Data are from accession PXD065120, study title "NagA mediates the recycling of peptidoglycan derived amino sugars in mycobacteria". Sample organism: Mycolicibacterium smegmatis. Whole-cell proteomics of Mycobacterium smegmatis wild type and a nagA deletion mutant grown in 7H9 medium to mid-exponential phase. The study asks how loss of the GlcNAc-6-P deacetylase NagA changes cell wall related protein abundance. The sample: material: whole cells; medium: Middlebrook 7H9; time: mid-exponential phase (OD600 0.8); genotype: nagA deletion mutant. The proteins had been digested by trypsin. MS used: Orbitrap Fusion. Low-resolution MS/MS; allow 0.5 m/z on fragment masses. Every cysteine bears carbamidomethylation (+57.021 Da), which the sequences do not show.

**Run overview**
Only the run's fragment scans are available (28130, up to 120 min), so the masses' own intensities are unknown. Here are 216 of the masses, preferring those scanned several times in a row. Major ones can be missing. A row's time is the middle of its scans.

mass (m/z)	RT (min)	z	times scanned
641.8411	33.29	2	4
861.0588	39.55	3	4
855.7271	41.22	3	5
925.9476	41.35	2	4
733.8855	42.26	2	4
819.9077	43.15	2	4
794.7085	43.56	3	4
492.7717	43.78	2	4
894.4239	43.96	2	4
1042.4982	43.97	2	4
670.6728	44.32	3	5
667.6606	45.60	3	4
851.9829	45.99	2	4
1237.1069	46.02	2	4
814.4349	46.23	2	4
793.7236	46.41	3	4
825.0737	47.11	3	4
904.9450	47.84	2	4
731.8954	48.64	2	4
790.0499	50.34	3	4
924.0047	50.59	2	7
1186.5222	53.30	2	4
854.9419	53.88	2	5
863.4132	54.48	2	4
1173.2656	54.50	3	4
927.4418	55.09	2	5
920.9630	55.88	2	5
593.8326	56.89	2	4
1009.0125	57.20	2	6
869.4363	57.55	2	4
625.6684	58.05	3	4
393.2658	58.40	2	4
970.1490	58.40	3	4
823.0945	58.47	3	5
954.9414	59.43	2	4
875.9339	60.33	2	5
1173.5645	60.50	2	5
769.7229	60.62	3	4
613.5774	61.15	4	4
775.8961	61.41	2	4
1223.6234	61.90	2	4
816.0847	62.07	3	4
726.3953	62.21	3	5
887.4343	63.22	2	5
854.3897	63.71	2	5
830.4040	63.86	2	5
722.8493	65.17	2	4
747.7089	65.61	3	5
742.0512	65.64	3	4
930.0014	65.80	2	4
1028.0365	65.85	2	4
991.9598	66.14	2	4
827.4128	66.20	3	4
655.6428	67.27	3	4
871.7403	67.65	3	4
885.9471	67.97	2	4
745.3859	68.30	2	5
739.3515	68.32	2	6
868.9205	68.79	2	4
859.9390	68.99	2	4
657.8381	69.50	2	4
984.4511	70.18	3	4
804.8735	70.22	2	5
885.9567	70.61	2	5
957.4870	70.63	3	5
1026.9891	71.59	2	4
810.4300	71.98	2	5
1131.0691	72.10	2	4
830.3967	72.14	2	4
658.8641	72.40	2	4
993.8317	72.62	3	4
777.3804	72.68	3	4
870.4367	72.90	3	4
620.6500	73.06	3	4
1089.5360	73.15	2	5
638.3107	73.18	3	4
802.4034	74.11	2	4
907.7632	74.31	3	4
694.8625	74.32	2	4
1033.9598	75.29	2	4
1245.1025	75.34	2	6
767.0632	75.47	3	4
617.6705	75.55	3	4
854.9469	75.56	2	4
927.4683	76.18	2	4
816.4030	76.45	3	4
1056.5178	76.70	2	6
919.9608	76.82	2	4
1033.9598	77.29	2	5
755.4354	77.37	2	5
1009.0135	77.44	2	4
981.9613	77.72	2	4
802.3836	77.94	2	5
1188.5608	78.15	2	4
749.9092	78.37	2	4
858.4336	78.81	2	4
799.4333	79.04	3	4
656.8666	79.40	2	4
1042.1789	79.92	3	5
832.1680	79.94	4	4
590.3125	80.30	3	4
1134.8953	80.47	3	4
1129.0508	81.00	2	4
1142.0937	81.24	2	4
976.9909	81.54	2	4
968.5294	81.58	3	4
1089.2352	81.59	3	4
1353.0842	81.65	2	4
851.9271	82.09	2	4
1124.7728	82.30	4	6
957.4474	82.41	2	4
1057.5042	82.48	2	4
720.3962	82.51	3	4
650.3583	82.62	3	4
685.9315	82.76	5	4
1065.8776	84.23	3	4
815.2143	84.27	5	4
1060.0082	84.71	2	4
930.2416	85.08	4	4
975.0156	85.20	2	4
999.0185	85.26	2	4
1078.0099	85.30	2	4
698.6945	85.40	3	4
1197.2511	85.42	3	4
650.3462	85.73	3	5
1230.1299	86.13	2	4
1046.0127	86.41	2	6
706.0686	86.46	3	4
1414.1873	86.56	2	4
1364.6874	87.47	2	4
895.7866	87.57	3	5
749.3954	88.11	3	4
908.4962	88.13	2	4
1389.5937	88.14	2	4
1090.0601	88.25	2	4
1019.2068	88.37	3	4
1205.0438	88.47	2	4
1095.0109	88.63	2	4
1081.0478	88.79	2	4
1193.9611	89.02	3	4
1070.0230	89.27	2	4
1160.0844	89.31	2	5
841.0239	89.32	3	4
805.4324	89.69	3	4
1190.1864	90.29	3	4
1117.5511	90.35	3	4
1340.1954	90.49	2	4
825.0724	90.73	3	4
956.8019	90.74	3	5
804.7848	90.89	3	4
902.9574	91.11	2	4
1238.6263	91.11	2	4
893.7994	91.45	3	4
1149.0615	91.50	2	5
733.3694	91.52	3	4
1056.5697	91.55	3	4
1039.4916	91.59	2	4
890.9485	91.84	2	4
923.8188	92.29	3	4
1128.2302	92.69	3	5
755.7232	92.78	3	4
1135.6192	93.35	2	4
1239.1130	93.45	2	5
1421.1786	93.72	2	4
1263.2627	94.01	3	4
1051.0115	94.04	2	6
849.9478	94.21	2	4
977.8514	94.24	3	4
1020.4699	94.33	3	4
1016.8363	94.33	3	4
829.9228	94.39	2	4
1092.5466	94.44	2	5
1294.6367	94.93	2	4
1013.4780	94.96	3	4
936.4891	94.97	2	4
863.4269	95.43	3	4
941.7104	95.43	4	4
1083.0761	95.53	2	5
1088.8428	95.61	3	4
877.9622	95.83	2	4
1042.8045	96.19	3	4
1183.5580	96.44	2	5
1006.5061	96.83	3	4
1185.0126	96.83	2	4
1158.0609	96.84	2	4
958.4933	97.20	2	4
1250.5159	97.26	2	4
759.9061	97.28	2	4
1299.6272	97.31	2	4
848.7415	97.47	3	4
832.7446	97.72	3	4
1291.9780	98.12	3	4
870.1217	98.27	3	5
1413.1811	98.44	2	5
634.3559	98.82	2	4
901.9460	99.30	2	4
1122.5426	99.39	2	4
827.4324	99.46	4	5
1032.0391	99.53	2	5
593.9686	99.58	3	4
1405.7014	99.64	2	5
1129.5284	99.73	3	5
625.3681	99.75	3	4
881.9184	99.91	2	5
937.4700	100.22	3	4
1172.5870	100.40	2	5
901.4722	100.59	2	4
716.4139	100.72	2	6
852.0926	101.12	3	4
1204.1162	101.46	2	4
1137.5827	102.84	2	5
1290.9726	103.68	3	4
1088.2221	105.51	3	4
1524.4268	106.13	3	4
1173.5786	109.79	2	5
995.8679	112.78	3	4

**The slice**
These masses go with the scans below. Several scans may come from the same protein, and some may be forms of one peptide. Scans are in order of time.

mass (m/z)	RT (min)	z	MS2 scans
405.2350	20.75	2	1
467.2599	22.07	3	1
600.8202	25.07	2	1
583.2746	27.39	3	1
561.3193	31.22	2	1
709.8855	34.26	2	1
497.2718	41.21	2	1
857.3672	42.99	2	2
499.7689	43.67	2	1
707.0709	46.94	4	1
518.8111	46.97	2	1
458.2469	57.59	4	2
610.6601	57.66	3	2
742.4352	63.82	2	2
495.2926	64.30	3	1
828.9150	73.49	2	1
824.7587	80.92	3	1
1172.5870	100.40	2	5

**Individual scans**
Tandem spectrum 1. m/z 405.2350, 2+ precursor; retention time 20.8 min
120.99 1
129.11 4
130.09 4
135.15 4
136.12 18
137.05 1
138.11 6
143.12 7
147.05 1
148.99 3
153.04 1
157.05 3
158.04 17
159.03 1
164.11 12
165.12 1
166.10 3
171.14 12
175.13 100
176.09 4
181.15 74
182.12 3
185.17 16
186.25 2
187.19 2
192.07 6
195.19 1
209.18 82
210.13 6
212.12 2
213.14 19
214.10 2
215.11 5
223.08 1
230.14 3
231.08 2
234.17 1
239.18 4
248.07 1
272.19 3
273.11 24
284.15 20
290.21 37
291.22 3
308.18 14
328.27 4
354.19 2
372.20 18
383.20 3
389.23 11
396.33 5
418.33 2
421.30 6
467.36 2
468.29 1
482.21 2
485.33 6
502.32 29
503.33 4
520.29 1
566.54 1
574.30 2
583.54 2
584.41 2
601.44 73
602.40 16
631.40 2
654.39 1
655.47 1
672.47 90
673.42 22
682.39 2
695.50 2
Candidate peptides:
1. HAVIVDR (99%)
Interpreted peaks:
175.13  y1
672.47  y6
209.18  b2
181.15  a2
601.44  y5
290.21  y2
502.32  y4
273.11  y2-NH3
673.42  y6 iso1
372.20  y3-NH3
602.40  y5 iso1
308.18  b3
389.23  y3
421.30  b4
485.33  y4-NH3
396.33  prec-H2O²⁺
503.33  y4 iso1
272.19  y2-H2O
157.05  y1-H2O
584.41  y5-NH3

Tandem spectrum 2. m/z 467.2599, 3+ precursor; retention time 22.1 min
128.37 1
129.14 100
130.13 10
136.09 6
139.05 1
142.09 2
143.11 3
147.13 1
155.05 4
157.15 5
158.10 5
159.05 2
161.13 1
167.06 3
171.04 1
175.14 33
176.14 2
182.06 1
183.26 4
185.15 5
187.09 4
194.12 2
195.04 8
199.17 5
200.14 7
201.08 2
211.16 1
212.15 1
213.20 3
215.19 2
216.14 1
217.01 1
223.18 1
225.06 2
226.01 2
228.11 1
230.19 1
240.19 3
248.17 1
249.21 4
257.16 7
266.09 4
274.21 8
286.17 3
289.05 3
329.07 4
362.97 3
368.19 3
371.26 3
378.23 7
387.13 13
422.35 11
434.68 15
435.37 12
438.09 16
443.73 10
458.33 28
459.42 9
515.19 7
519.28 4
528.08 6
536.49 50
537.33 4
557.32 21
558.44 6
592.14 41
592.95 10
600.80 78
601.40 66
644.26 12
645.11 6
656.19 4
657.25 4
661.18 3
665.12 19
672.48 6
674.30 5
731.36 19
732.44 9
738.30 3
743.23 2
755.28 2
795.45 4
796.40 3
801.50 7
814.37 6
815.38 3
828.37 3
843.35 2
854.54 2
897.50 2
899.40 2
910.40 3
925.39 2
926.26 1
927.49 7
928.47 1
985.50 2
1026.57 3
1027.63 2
Candidate peptides:
1. AKENREDVAIVR (99%)
Interpreted peaks:
600.80  y10²⁺
536.49  y9²⁺
175.14  y1
458.33  y4
557.32  y5
665.12  y11²⁺
387.13  y3
422.35  b7²⁺
443.73  y11³⁺
459.42  y4 iso1
274.21  y2
257.16  y2-NH3
200.14  b2
801.50  y7
558.44  y5 iso1
672.48  y6
158.10  y1-NH3
157.15  y1-H2O
843.35  b7

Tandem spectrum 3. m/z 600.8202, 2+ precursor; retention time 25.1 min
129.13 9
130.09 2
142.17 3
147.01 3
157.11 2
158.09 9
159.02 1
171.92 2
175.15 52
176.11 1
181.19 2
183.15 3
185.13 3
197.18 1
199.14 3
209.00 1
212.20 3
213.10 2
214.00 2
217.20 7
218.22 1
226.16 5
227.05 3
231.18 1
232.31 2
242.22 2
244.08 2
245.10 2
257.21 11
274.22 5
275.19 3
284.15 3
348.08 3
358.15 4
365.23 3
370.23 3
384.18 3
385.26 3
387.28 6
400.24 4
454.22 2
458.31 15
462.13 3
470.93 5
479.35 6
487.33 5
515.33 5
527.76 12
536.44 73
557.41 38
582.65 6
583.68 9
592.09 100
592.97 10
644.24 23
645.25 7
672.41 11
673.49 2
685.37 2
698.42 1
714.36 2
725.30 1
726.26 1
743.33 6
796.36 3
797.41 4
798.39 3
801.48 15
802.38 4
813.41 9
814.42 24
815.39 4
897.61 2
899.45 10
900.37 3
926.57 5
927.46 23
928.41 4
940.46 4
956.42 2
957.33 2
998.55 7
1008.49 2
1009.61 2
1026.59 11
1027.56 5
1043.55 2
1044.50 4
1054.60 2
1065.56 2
Against scan 2, this peptide measures about 199.13 Da lighter. Recurring here: scan 2's y1, y2, y3, y4, y5, y6, y7 and y9²⁺. Moved by the same mass: that scan's b7 to 644.24 (b5 here).
Candidate peptides:
1. ENREDVAIVR (99%)
Interpreted peaks:
592.09  prec-H2O²⁺
536.44  y9²⁺
175.15  y1
557.41  y5
814.42  b7
644.24  b5
927.46  b8
458.31  y4
801.48  y7
672.41  y6
257.21  y2-NH3
1026.59  b9
899.45  a8
158.09  y1-NH3
998.55  a9
645.25  b5 iso1
387.28  y3
479.35  y8²⁺
743.33  b6
274.22  y2
226.16  b2-H2O
1027.56  b9 iso1
928.41  b8 iso1
815.39  b7 iso1
940.46  y8-NH3
400.24  b3
797.41  b7-NH3
802.38  y7 iso1
370.23  y3-NH3
796.36  b7-H2O
1008.49  b9-H2O
1054.60  y9-NH3
673.49  y6 iso1

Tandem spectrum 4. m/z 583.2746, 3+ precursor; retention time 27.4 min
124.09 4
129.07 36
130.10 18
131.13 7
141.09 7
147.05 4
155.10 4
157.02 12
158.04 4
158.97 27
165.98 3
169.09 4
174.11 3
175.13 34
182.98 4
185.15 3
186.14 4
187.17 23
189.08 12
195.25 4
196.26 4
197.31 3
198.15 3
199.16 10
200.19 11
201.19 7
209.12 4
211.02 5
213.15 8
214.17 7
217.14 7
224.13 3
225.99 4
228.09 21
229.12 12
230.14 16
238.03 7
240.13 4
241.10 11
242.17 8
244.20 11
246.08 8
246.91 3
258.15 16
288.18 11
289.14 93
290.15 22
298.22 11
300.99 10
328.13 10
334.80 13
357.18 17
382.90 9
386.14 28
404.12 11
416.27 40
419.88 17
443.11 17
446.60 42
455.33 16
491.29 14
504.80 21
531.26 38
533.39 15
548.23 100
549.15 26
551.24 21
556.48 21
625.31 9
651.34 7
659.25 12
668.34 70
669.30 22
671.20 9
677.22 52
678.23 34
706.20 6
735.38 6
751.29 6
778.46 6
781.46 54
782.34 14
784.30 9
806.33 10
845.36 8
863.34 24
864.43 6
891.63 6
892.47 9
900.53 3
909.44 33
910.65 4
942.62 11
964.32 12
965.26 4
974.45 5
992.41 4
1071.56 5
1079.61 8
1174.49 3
Candidate peptides:
1. AKQDLLDTGEEGSDNR (99%)
Interpreted peaks:
548.23  y5
289.14  y2
677.22  y6
531.26  y10-H2O²⁺ or y5-NH3
175.13  y1
386.14  y3-H2O
549.15  y5 iso1
863.34  y8
443.11  b8²⁺ or b4
491.29  y4
964.32  y9
659.25  y6-H2O
404.12  y3
200.19  b2
942.62  b9
806.33  y7
328.13  b3
784.30  b7
845.36  y8-H2O
246.08  y4²⁺
651.34  b6-H2O
864.43  y8 iso1
1071.56  b10
965.26  y9 iso1
1174.49  y11-H2O

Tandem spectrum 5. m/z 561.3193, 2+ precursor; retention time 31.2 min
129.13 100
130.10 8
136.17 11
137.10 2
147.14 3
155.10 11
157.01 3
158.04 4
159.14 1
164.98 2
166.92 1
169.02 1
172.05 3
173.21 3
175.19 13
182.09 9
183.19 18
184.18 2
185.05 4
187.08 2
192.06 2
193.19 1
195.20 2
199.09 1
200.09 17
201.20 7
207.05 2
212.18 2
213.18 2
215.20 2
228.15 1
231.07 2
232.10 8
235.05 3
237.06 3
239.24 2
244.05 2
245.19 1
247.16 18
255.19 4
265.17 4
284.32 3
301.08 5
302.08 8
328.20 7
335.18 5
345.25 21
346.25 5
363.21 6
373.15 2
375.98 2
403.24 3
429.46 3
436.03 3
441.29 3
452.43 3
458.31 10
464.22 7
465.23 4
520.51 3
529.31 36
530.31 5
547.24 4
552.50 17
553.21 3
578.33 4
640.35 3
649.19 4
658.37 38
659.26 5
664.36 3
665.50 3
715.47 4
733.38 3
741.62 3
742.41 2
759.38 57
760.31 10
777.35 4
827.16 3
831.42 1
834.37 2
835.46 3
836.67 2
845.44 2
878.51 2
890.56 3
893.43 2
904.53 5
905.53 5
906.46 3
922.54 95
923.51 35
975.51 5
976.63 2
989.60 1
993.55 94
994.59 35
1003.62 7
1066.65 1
Candidate peptides:
1. KAYTEALIGR (99%)
Interpreted peaks:
922.54  y8
993.55  y9
759.38  y7
658.37  y6
529.31  y5
994.59  y9 iso1
923.51  y8 iso1
345.25  y3
183.19  b2-NH3
552.50  prec-H2O²⁺
200.09  b2
175.19  y1
136.17  Imm-Y
760.31  y7 iso1
458.31  y4
182.09  b2-H2O
232.10  y2
328.20  y3-NH3
464.22  b4
363.21  b3
659.26  y6 iso1
905.53  y8-NH3
975.51  y9-H2O
530.31  y5 iso1
335.18  a3
904.53  y8-H2O
777.35  b7
265.17  y5²⁺
158.04  y1-NH3
890.56  b8
640.35  y6-H2O
172.05  a2
441.29  y4-NH3
664.36  b6
906.46  y8-NH3 iso1
976.63  y9-H2O iso1

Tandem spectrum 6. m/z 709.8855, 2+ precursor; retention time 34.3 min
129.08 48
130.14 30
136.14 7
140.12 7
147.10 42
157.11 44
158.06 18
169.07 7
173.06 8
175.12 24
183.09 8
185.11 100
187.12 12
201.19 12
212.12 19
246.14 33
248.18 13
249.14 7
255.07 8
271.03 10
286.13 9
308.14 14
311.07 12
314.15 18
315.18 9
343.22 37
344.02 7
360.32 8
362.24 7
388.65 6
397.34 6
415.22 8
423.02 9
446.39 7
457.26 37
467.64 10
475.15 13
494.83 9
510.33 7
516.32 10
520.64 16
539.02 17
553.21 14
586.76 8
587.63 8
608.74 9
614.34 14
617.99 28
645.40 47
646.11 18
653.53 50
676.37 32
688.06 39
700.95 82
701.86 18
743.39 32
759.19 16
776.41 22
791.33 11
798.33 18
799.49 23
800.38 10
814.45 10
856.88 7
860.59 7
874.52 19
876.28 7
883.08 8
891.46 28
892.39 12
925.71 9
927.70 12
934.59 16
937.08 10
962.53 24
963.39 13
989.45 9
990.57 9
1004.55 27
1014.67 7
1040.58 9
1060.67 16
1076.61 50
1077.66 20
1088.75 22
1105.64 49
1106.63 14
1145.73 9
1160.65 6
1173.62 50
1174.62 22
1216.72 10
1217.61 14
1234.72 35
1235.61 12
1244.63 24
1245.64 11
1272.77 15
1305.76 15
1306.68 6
Candidate peptides:
1. LAETLDRYPNVK (99%)
Interpreted peaks:
185.11  b2
700.95  prec-H2O²⁺
1173.62  b10
653.53  y11²⁺
1105.64  y9
129.08  y1-H2O
157.11  a2
147.10  y1
457.26  y4
343.22  y3-NH3
1234.72  y10
246.14  y2
891.46  y7
617.99  y10²⁺
1004.55  y8
962.53  b8
1244.63  a11
799.49  b7
1174.62  b10 iso1
776.41  y6
314.15  b3
1305.76  y11
1272.77  b11
1217.61  y10-NH3
1106.63  y9 iso1
963.39  b8 iso1
1235.61  y10 iso1
892.39  y7 iso1
800.38  b7 iso1
286.13  a3
415.22  b4
360.32  y3
136.14  Imm-Y
510.33  b5-H2O
446.39  y7²⁺
397.34  b4-H2O
388.65  y6²⁺
1306.68  y11 iso1

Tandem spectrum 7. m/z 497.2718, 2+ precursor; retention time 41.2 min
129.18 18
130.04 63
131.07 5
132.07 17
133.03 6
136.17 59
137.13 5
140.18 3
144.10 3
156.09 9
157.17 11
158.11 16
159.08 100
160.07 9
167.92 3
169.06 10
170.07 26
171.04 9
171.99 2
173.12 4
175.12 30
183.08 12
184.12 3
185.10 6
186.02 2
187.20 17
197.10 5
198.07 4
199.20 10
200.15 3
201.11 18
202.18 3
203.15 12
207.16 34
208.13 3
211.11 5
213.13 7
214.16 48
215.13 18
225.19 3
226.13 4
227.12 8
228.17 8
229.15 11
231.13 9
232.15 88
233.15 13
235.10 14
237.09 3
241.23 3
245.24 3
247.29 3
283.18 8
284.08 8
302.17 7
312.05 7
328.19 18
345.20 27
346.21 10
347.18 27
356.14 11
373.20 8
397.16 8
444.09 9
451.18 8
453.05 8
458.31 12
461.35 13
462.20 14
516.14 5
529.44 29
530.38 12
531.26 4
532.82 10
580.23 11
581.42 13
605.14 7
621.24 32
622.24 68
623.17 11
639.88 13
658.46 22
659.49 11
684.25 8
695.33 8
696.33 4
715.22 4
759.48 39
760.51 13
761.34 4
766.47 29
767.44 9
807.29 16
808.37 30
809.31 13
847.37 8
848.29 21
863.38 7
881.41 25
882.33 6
Against scan 5, the neutral mass is about 128.10 Da lighter. Recurring here: scan 5's y1, y2, y3, y4, y5, y6 and y7. Moved by the same mass: that scan's b3 to 235.10 (b2 here).
Candidate peptides:
1. AYTEALIGR (99%)
Interpreted peaks:
232.15  y2
136.17  Imm-Y
214.16  y2-H2O
759.48  y7
207.16  a2
175.12  y1
529.44  y5
345.20  y3
658.46  y6
328.19  y3-NH3
158.11  y1-NH3
235.10  b2
760.51  y7 iso1
530.38  y5 iso1
458.31  y4
659.49  y6 iso1
157.17  y1-H2O

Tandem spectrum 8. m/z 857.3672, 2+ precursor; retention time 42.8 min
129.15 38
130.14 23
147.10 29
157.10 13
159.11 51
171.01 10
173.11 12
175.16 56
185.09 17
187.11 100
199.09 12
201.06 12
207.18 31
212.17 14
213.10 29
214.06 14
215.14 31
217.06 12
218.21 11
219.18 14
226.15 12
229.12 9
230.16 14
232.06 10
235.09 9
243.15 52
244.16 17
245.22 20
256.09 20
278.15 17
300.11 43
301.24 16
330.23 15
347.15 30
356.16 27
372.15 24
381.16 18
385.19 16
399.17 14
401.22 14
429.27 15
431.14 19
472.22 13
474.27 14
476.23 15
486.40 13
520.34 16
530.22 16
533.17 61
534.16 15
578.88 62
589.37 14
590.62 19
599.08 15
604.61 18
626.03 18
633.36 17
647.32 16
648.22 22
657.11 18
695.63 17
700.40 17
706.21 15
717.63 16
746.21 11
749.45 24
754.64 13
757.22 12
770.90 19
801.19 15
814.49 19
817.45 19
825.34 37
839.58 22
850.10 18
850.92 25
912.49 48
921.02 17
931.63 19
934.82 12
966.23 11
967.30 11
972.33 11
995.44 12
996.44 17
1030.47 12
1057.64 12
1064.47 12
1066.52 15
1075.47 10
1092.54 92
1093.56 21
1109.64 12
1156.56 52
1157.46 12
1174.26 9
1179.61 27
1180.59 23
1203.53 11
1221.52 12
Candidate peptides:
1. SVLEEPM[+15.9949]YTDGEGDR (99%)
Interpreted peaks:
187.11  b2
578.88  y10²⁺
533.17  y5
175.16  y1
1156.56  y10
159.11  a2
912.49  y8
300.11  b3
347.15  y3
749.45  y7
648.22  y6
530.22  a5 or y9²⁺
429.27  b4
476.23  y4
1066.52  b9
534.16  y5 iso1
401.22  a4
157.10  y1-H2O
1157.46  y10 iso1

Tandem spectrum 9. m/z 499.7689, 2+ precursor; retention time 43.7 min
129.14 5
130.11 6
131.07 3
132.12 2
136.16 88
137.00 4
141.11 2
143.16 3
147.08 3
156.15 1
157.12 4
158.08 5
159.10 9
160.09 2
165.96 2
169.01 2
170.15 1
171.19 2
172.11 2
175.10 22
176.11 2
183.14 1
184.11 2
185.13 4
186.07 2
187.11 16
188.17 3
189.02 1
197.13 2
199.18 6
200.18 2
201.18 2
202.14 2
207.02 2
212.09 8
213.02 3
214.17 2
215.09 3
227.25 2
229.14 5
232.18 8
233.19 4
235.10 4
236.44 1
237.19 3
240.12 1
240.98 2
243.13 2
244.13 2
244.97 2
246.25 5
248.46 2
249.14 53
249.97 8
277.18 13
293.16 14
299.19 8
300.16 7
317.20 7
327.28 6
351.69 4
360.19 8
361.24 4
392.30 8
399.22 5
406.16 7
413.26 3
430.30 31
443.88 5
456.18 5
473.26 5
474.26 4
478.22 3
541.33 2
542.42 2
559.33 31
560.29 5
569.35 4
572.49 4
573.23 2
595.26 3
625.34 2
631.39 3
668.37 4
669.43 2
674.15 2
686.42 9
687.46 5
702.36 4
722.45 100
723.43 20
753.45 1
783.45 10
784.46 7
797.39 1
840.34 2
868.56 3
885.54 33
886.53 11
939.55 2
Candidate peptides:
1. IYYELAAR (99%)
Interpreted peaks:
722.45  y6
136.16  Imm-Y
249.14  a2
885.54  y7
559.33  y5
430.30  y4
175.10  y1
723.43  y6 iso1
277.18  b2
886.53  y7 iso1
299.19  y3-H2O
317.20  y3
560.29  y5 iso1
229.14  y2-NH3
246.25  y2
158.08  y1-NH3
569.35  b4
157.12  y1-H2O
413.26  y4-NH3

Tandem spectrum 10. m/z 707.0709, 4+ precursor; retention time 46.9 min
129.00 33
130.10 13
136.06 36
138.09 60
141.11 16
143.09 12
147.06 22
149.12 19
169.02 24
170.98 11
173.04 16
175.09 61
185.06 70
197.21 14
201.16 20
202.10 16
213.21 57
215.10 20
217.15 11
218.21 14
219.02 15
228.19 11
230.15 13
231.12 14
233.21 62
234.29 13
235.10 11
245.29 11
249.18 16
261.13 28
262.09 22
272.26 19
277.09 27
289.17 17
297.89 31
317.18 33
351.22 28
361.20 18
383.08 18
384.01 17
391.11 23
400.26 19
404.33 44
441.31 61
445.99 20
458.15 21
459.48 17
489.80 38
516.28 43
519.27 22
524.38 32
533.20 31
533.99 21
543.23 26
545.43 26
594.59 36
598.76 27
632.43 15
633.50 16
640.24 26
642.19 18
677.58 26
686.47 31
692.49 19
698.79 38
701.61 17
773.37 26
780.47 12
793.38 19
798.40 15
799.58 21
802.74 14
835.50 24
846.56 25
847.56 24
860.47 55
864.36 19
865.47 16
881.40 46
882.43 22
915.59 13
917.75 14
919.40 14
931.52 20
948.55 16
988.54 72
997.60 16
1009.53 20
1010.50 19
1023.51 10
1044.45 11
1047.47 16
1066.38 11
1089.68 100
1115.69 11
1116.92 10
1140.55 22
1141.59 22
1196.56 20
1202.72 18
Candidate peptides:
1. RGHNEGDDPSMTQPYMYDVIDTKR (99%)
Interpreted peaks:
233.21  b4²⁺
175.09  y1
441.31  b8²⁺
881.40  b8
404.33  y3
489.80  b9²⁺
136.06  Imm-Y
533.20  b10²⁺
297.89  b5²⁺
351.22  b3
598.76  b11²⁺
846.56  y7
519.27  y4
1140.55  y9
882.43  b8 iso1
1196.56  b11
1009.53  y8
864.36  b8-NH3
1202.72  b21-H2O²⁺
1047.47  b10-H2O
632.43  y5

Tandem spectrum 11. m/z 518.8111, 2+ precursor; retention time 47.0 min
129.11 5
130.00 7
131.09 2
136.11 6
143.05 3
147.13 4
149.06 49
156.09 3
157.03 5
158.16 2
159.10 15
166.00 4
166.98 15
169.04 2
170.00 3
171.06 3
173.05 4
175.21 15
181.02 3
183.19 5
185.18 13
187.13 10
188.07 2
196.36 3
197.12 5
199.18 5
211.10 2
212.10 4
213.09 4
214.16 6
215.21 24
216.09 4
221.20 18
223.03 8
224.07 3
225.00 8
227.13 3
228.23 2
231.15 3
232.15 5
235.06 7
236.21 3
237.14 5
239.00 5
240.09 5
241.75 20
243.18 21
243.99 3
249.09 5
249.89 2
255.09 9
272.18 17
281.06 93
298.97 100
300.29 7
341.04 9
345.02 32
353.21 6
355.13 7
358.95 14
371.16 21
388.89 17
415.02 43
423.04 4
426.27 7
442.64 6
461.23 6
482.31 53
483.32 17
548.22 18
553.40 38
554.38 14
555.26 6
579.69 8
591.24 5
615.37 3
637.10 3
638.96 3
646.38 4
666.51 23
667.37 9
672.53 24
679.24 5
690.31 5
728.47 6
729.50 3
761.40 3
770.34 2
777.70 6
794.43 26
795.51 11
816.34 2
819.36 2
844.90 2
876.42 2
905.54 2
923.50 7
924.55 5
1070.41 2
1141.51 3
Candidate peptides:
1. IEQLAPLPR (99%)
Interpreted peaks:
482.31  y4
553.40  y5
794.43  y7
215.21  a2
666.51  y6
371.16  b3
243.18  b2
241.75  y4²⁺
483.32  y4 iso1
272.18  y2
175.21  y1
554.38  y5 iso1
795.51  y7 iso1
667.37  y6 iso1
255.09  y2-NH3
923.50  y8
353.21  b3-H2O
924.55  y8 iso1
905.54  y8-H2O

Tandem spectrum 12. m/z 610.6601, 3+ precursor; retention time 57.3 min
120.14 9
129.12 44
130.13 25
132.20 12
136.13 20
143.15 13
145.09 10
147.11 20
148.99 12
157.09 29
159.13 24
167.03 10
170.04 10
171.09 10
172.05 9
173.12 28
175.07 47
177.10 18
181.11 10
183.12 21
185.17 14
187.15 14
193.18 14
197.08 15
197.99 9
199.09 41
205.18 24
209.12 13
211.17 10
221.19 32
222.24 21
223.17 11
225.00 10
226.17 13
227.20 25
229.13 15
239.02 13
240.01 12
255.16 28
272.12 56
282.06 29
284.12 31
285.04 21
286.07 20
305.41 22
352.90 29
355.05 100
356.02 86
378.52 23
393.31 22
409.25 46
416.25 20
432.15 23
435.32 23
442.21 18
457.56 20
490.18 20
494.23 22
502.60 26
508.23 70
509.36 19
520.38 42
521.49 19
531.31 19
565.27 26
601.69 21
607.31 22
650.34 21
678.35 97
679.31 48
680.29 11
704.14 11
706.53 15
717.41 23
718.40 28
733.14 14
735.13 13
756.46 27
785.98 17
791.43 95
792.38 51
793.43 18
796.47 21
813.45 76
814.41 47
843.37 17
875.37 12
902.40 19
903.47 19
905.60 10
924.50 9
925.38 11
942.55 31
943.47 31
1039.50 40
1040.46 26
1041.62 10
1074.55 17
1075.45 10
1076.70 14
Candidate peptides:
1. IGDAHLALPEGFTVHPR (99%)
Interpreted peaks:
678.35  b7
791.43  b8
813.45  y7
508.23  y4
272.12  y2
792.38  b8 iso1
679.31  b7 iso1
175.07  y1
814.41  y7 iso1
409.25  y3
520.38  y9²⁺
1039.50  y9
942.55  y8
157.09  y1-H2O
756.46  y6
1040.46  y9 iso1
494.23  b5
607.31  b6
650.34  a7
1074.55  b11
143.15  a2
1075.45  b11 iso1
120.14  Imm-F

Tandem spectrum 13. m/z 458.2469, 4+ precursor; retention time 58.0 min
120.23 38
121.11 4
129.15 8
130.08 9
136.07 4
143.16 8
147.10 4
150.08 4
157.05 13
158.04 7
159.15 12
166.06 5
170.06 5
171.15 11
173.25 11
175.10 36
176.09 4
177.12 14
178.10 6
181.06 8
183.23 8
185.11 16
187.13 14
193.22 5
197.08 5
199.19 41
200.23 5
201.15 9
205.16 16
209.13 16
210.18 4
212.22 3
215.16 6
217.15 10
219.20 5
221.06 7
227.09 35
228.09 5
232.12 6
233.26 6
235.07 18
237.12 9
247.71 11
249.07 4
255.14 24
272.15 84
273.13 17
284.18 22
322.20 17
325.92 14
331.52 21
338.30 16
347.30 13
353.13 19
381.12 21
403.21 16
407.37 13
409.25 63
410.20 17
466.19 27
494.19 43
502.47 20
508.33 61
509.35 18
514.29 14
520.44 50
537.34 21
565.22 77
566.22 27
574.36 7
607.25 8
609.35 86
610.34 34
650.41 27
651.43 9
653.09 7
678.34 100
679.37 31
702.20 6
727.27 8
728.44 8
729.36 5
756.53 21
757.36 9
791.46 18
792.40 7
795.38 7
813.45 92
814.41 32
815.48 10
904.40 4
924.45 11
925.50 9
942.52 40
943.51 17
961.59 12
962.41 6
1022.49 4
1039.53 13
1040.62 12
The same neutral mass as scan 12, at another charge. Recurring here: scan 12's y2, y3, y4, y6, y7, y8, y9 and y9²⁺.
Candidate peptides:
1. IGDAHLALPEGFTVHPR (99%)
Interpreted peaks:
678.34  b7
813.45  y7
609.35  y5
272.15  y2
409.25  y3
508.33  y4
520.44  y9²⁺
494.19  b5
942.52  y8
120.23  Imm-F
175.10  y1
610.34  y5 iso1
814.41  y7 iso1
679.37  b7 iso1
650.41  a7
255.14  y2-NH3 or y4²⁺
756.53  y6
791.46  b8
943.51  y8 iso1
410.20  y3 iso1
205.16  y3²⁺
407.37  y7²⁺
1039.53  y9
924.45  y8-H2O
247.71  b5²⁺
171.15  b2
757.36  y6 iso1
143.16  a2
607.25  b6
795.38  y7-H2O
792.40  b8 iso1
1022.49  y9-NH3

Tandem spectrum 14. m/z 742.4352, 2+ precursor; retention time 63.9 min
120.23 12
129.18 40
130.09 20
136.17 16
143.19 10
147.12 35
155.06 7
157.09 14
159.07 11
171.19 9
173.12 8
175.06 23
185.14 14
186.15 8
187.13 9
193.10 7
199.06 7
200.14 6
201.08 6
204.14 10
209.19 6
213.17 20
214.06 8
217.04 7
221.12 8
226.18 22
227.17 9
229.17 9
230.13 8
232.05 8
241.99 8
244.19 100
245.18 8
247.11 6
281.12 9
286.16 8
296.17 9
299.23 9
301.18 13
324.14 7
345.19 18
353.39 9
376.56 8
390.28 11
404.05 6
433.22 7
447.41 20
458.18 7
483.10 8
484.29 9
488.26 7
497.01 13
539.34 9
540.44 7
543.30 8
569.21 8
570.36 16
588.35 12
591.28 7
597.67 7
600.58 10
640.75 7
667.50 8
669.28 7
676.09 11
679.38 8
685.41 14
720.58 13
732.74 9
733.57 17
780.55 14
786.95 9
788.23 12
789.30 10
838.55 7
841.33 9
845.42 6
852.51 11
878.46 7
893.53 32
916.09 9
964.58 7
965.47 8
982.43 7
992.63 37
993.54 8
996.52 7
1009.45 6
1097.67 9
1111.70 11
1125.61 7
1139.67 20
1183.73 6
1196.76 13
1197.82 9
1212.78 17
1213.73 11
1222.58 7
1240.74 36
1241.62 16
Candidate peptides:
1. DGIQRPLIVFTPK (99%)
Interpreted peaks:
244.19  y2
129.18  y1-H2O
992.63  b9
1240.74  b11
147.12  y1
893.53  b8
226.18  y2-H2O
447.41  b8²⁺
1139.67  b10
345.19  y3
1212.78  a11
733.57  prec-H2O²⁺
1241.62  b11 iso1
570.36  b5
780.55  b7
497.01  b9²⁺
120.23  Imm-F
1111.70  a10
993.54  b9 iso1
173.12  b2
286.16  b3
667.50  b6
591.28  y5
964.58  a9
155.06  b2-H2O

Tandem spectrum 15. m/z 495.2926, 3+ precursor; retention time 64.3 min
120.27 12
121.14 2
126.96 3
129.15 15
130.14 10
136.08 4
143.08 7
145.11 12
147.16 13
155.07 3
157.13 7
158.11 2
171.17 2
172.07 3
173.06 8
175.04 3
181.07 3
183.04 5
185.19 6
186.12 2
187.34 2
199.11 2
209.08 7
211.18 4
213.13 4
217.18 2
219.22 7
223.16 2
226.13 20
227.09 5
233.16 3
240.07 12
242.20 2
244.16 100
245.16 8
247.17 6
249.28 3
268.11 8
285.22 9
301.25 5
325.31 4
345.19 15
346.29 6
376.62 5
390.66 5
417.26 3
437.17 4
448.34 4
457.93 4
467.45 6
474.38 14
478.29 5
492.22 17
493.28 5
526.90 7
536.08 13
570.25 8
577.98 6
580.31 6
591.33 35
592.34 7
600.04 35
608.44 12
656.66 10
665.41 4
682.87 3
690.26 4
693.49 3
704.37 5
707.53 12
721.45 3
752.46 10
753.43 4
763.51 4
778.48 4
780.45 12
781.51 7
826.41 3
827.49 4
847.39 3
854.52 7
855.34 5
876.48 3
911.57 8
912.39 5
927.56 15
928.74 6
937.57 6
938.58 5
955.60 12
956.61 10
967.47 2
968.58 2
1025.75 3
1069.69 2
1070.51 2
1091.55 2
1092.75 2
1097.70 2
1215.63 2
The same neutral mass as scan 14, in a different charge state and at about the same time. Shared peaks include that scan's b2, b5, b7, y1, y2, y3 and y5.
Candidate peptides:
1. DGIQRPLIVFTPK (99%)
Interpreted peaks:
244.16  y2
591.33  y5
600.04  y10²⁺
226.13  y2-H2O
492.22  y4
129.15  y1-H2O
345.19  y3
536.08  y9²⁺
147.16  y1
780.45  b7
145.11  a2
656.66  y11²⁺
752.46  a7
570.25  b5
268.11  b3-H2O
173.06  b2
781.51  b7 iso1
592.34  y5 iso1
704.37  y6
390.66  b7²⁺
493.28  y4 iso1
457.93  y8²⁺
155.07  b2-H2O

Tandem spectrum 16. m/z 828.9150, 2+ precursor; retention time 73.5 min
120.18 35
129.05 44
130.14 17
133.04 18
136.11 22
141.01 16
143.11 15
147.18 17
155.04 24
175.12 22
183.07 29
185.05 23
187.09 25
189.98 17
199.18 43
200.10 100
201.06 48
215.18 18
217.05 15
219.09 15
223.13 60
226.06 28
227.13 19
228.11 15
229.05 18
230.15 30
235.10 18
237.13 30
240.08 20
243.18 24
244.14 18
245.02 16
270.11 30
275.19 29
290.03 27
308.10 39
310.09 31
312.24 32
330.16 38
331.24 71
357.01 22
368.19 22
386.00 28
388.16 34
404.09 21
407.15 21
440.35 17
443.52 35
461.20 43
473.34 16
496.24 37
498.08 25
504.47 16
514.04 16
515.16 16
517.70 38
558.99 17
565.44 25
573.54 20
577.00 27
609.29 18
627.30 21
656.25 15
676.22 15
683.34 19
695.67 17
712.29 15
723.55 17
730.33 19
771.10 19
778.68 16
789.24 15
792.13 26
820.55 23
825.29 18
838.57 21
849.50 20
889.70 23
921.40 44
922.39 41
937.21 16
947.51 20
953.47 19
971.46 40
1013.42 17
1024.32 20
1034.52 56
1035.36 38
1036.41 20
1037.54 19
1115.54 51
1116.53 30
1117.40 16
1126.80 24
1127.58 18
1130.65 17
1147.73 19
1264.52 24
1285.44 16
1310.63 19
Candidate peptides:
1. VHAVEQQEILDTAFG (99%)
Interpreted peaks:
223.13  y2
1034.52  b9
921.40  b8
461.20  b8²⁺
308.10  b3
1035.36  b9 iso1
517.70  b9²⁺
120.18  Imm-F
237.13  b2
290.03  b3-H2O
407.15  b4
1147.73  b10
1130.65  b10-NH3
219.09  b2-H2O

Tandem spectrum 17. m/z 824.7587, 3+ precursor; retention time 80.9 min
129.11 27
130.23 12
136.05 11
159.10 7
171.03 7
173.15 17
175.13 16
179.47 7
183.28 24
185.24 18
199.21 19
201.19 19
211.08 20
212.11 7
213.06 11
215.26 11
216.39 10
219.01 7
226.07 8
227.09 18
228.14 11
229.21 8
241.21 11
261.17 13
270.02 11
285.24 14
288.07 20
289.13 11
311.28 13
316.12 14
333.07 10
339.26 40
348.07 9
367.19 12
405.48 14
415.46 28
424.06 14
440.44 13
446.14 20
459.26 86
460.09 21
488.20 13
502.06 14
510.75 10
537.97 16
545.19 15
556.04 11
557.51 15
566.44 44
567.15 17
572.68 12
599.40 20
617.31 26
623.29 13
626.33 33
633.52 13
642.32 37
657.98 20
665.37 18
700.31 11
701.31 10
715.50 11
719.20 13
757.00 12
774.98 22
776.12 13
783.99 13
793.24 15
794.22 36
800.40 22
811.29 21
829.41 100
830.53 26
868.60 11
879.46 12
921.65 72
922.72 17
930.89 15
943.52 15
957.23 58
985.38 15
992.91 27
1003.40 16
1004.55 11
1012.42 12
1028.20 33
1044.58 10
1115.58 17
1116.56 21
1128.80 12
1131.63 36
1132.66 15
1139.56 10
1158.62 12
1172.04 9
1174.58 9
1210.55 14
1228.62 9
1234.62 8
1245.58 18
Candidate peptides:
1. KTGEEFTPLQLLATNPDGTPTGGK (99%)
Interpreted peaks:
829.41  y9
459.26  y5
957.23  b18²⁺
566.44  b10²⁺
1131.63  b10
129.11  y1-H2O
830.53  y9 iso1
617.31  y7
460.09  y5 iso1
1115.58  y12
1003.40  b9
545.19  b5
793.24  b7
943.52  y10
1132.66  b10 iso1
261.17  y3
1004.55  b9 iso1
1044.58  y11
1228.62  y13

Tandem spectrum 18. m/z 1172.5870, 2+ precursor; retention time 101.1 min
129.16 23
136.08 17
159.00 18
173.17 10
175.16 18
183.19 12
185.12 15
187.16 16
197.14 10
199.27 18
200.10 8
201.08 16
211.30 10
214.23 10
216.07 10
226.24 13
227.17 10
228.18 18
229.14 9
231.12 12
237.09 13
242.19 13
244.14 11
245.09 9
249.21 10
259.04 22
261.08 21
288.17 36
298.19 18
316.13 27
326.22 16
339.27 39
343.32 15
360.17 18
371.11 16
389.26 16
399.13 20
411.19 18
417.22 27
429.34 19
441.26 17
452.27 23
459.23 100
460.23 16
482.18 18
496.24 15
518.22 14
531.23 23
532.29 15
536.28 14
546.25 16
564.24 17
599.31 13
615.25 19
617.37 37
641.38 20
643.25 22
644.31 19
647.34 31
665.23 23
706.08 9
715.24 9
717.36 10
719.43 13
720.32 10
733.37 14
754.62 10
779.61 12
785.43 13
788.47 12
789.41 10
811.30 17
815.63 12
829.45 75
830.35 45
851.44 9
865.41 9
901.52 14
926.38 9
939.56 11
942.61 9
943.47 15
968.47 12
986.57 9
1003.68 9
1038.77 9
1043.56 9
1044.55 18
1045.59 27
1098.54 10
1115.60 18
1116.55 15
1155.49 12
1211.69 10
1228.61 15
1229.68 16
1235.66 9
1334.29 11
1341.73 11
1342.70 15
Against scan 17, the neutral mass is about 128.09 Da lighter. Shared peaks include scan 17's y3, y5, y7, y9, y10, y11, y12 and y13. Shifted by that mass: that scan's b5 to 417.22 (b4 here), b7 to 665.23 (b6 here).
Candidate peptides:
1. TGEEFTPLQLLATNPDGTPTGGK (99%)
Interpreted peaks:
459.23  y5
829.45  y9
830.35  y9 iso1
617.37  y7
288.17  b3
647.34  b6-H2O
417.22  b4
129.16  y1-H2O
665.23  b6
261.08  y3
399.13  b4-H2O
1044.55  y11
1115.60  y12
159.00  b2
564.24  b5
441.26  y5-H2O
460.23  y5 iso1
389.26  a4
546.25  b5-H2O
187.16  y2-NH3
1229.68  b11
1228.61  y13
943.47  y10
1116.55  b10
536.28  a5
599.31  y7-H2O
1341.73  y14
244.14  y3-NH3
1211.69  b11-H2O
1098.54  b10-H2O or y12-NH3
986.57  b9-NH3

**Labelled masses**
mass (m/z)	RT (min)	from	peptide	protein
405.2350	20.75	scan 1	HAVIVDR	kgd
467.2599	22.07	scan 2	AKENREDVAIVR	kgd
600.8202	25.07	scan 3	ENREDVAIVR	kgd
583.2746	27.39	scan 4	AKQDLLDTGEEGSDNR	kgd
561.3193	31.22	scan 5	KAYTEALIGR	kgd
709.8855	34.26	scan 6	LAETLDRYPNVK	kgd
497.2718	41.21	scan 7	AYTEALIGR	kgd
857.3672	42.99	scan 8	SVLEEPM[+15.9949]YTDGEGDR	kgd
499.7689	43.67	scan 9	IYYELAAR	kgd
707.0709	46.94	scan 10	RGHNEGDDPSMTQPYMYDVIDTKR	kgd
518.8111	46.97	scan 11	IEQLAPLPR	kgd
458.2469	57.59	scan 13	IGDAHLALPEGFTVHPR	kgd
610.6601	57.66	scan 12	IGDAHLALPEGFTVHPR	kgd
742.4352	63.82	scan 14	DGIQRPLIVFTPK	kgd
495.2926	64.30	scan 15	DGIQRPLIVFTPK	kgd
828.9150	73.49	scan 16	VHAVEQQEILDTAFG	kgd
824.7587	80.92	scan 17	KTGEEFTPLQLLATNPDGTPTGGK	kgd
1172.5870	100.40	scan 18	TGEEFTPLQLLATNPDGTPTGGK	kgd

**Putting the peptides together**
- Scans 1, 2, 3, 4, 5, 6, 7, 8, 9, 10, 11, 12, 13, 14, 15, 16, 17 and 18: 16 peptides of Multifunctional 2-oxoglutarate metabolism enzyme (kgd, A0R2B1). These scans cover residues 619-634, 745-768, 772-781, 843-859, 912-942, 1058-1070, 1092-1106, 1119-1126, 1128-1148, 1151-1162 and 1213-1227 of its 1227 residues.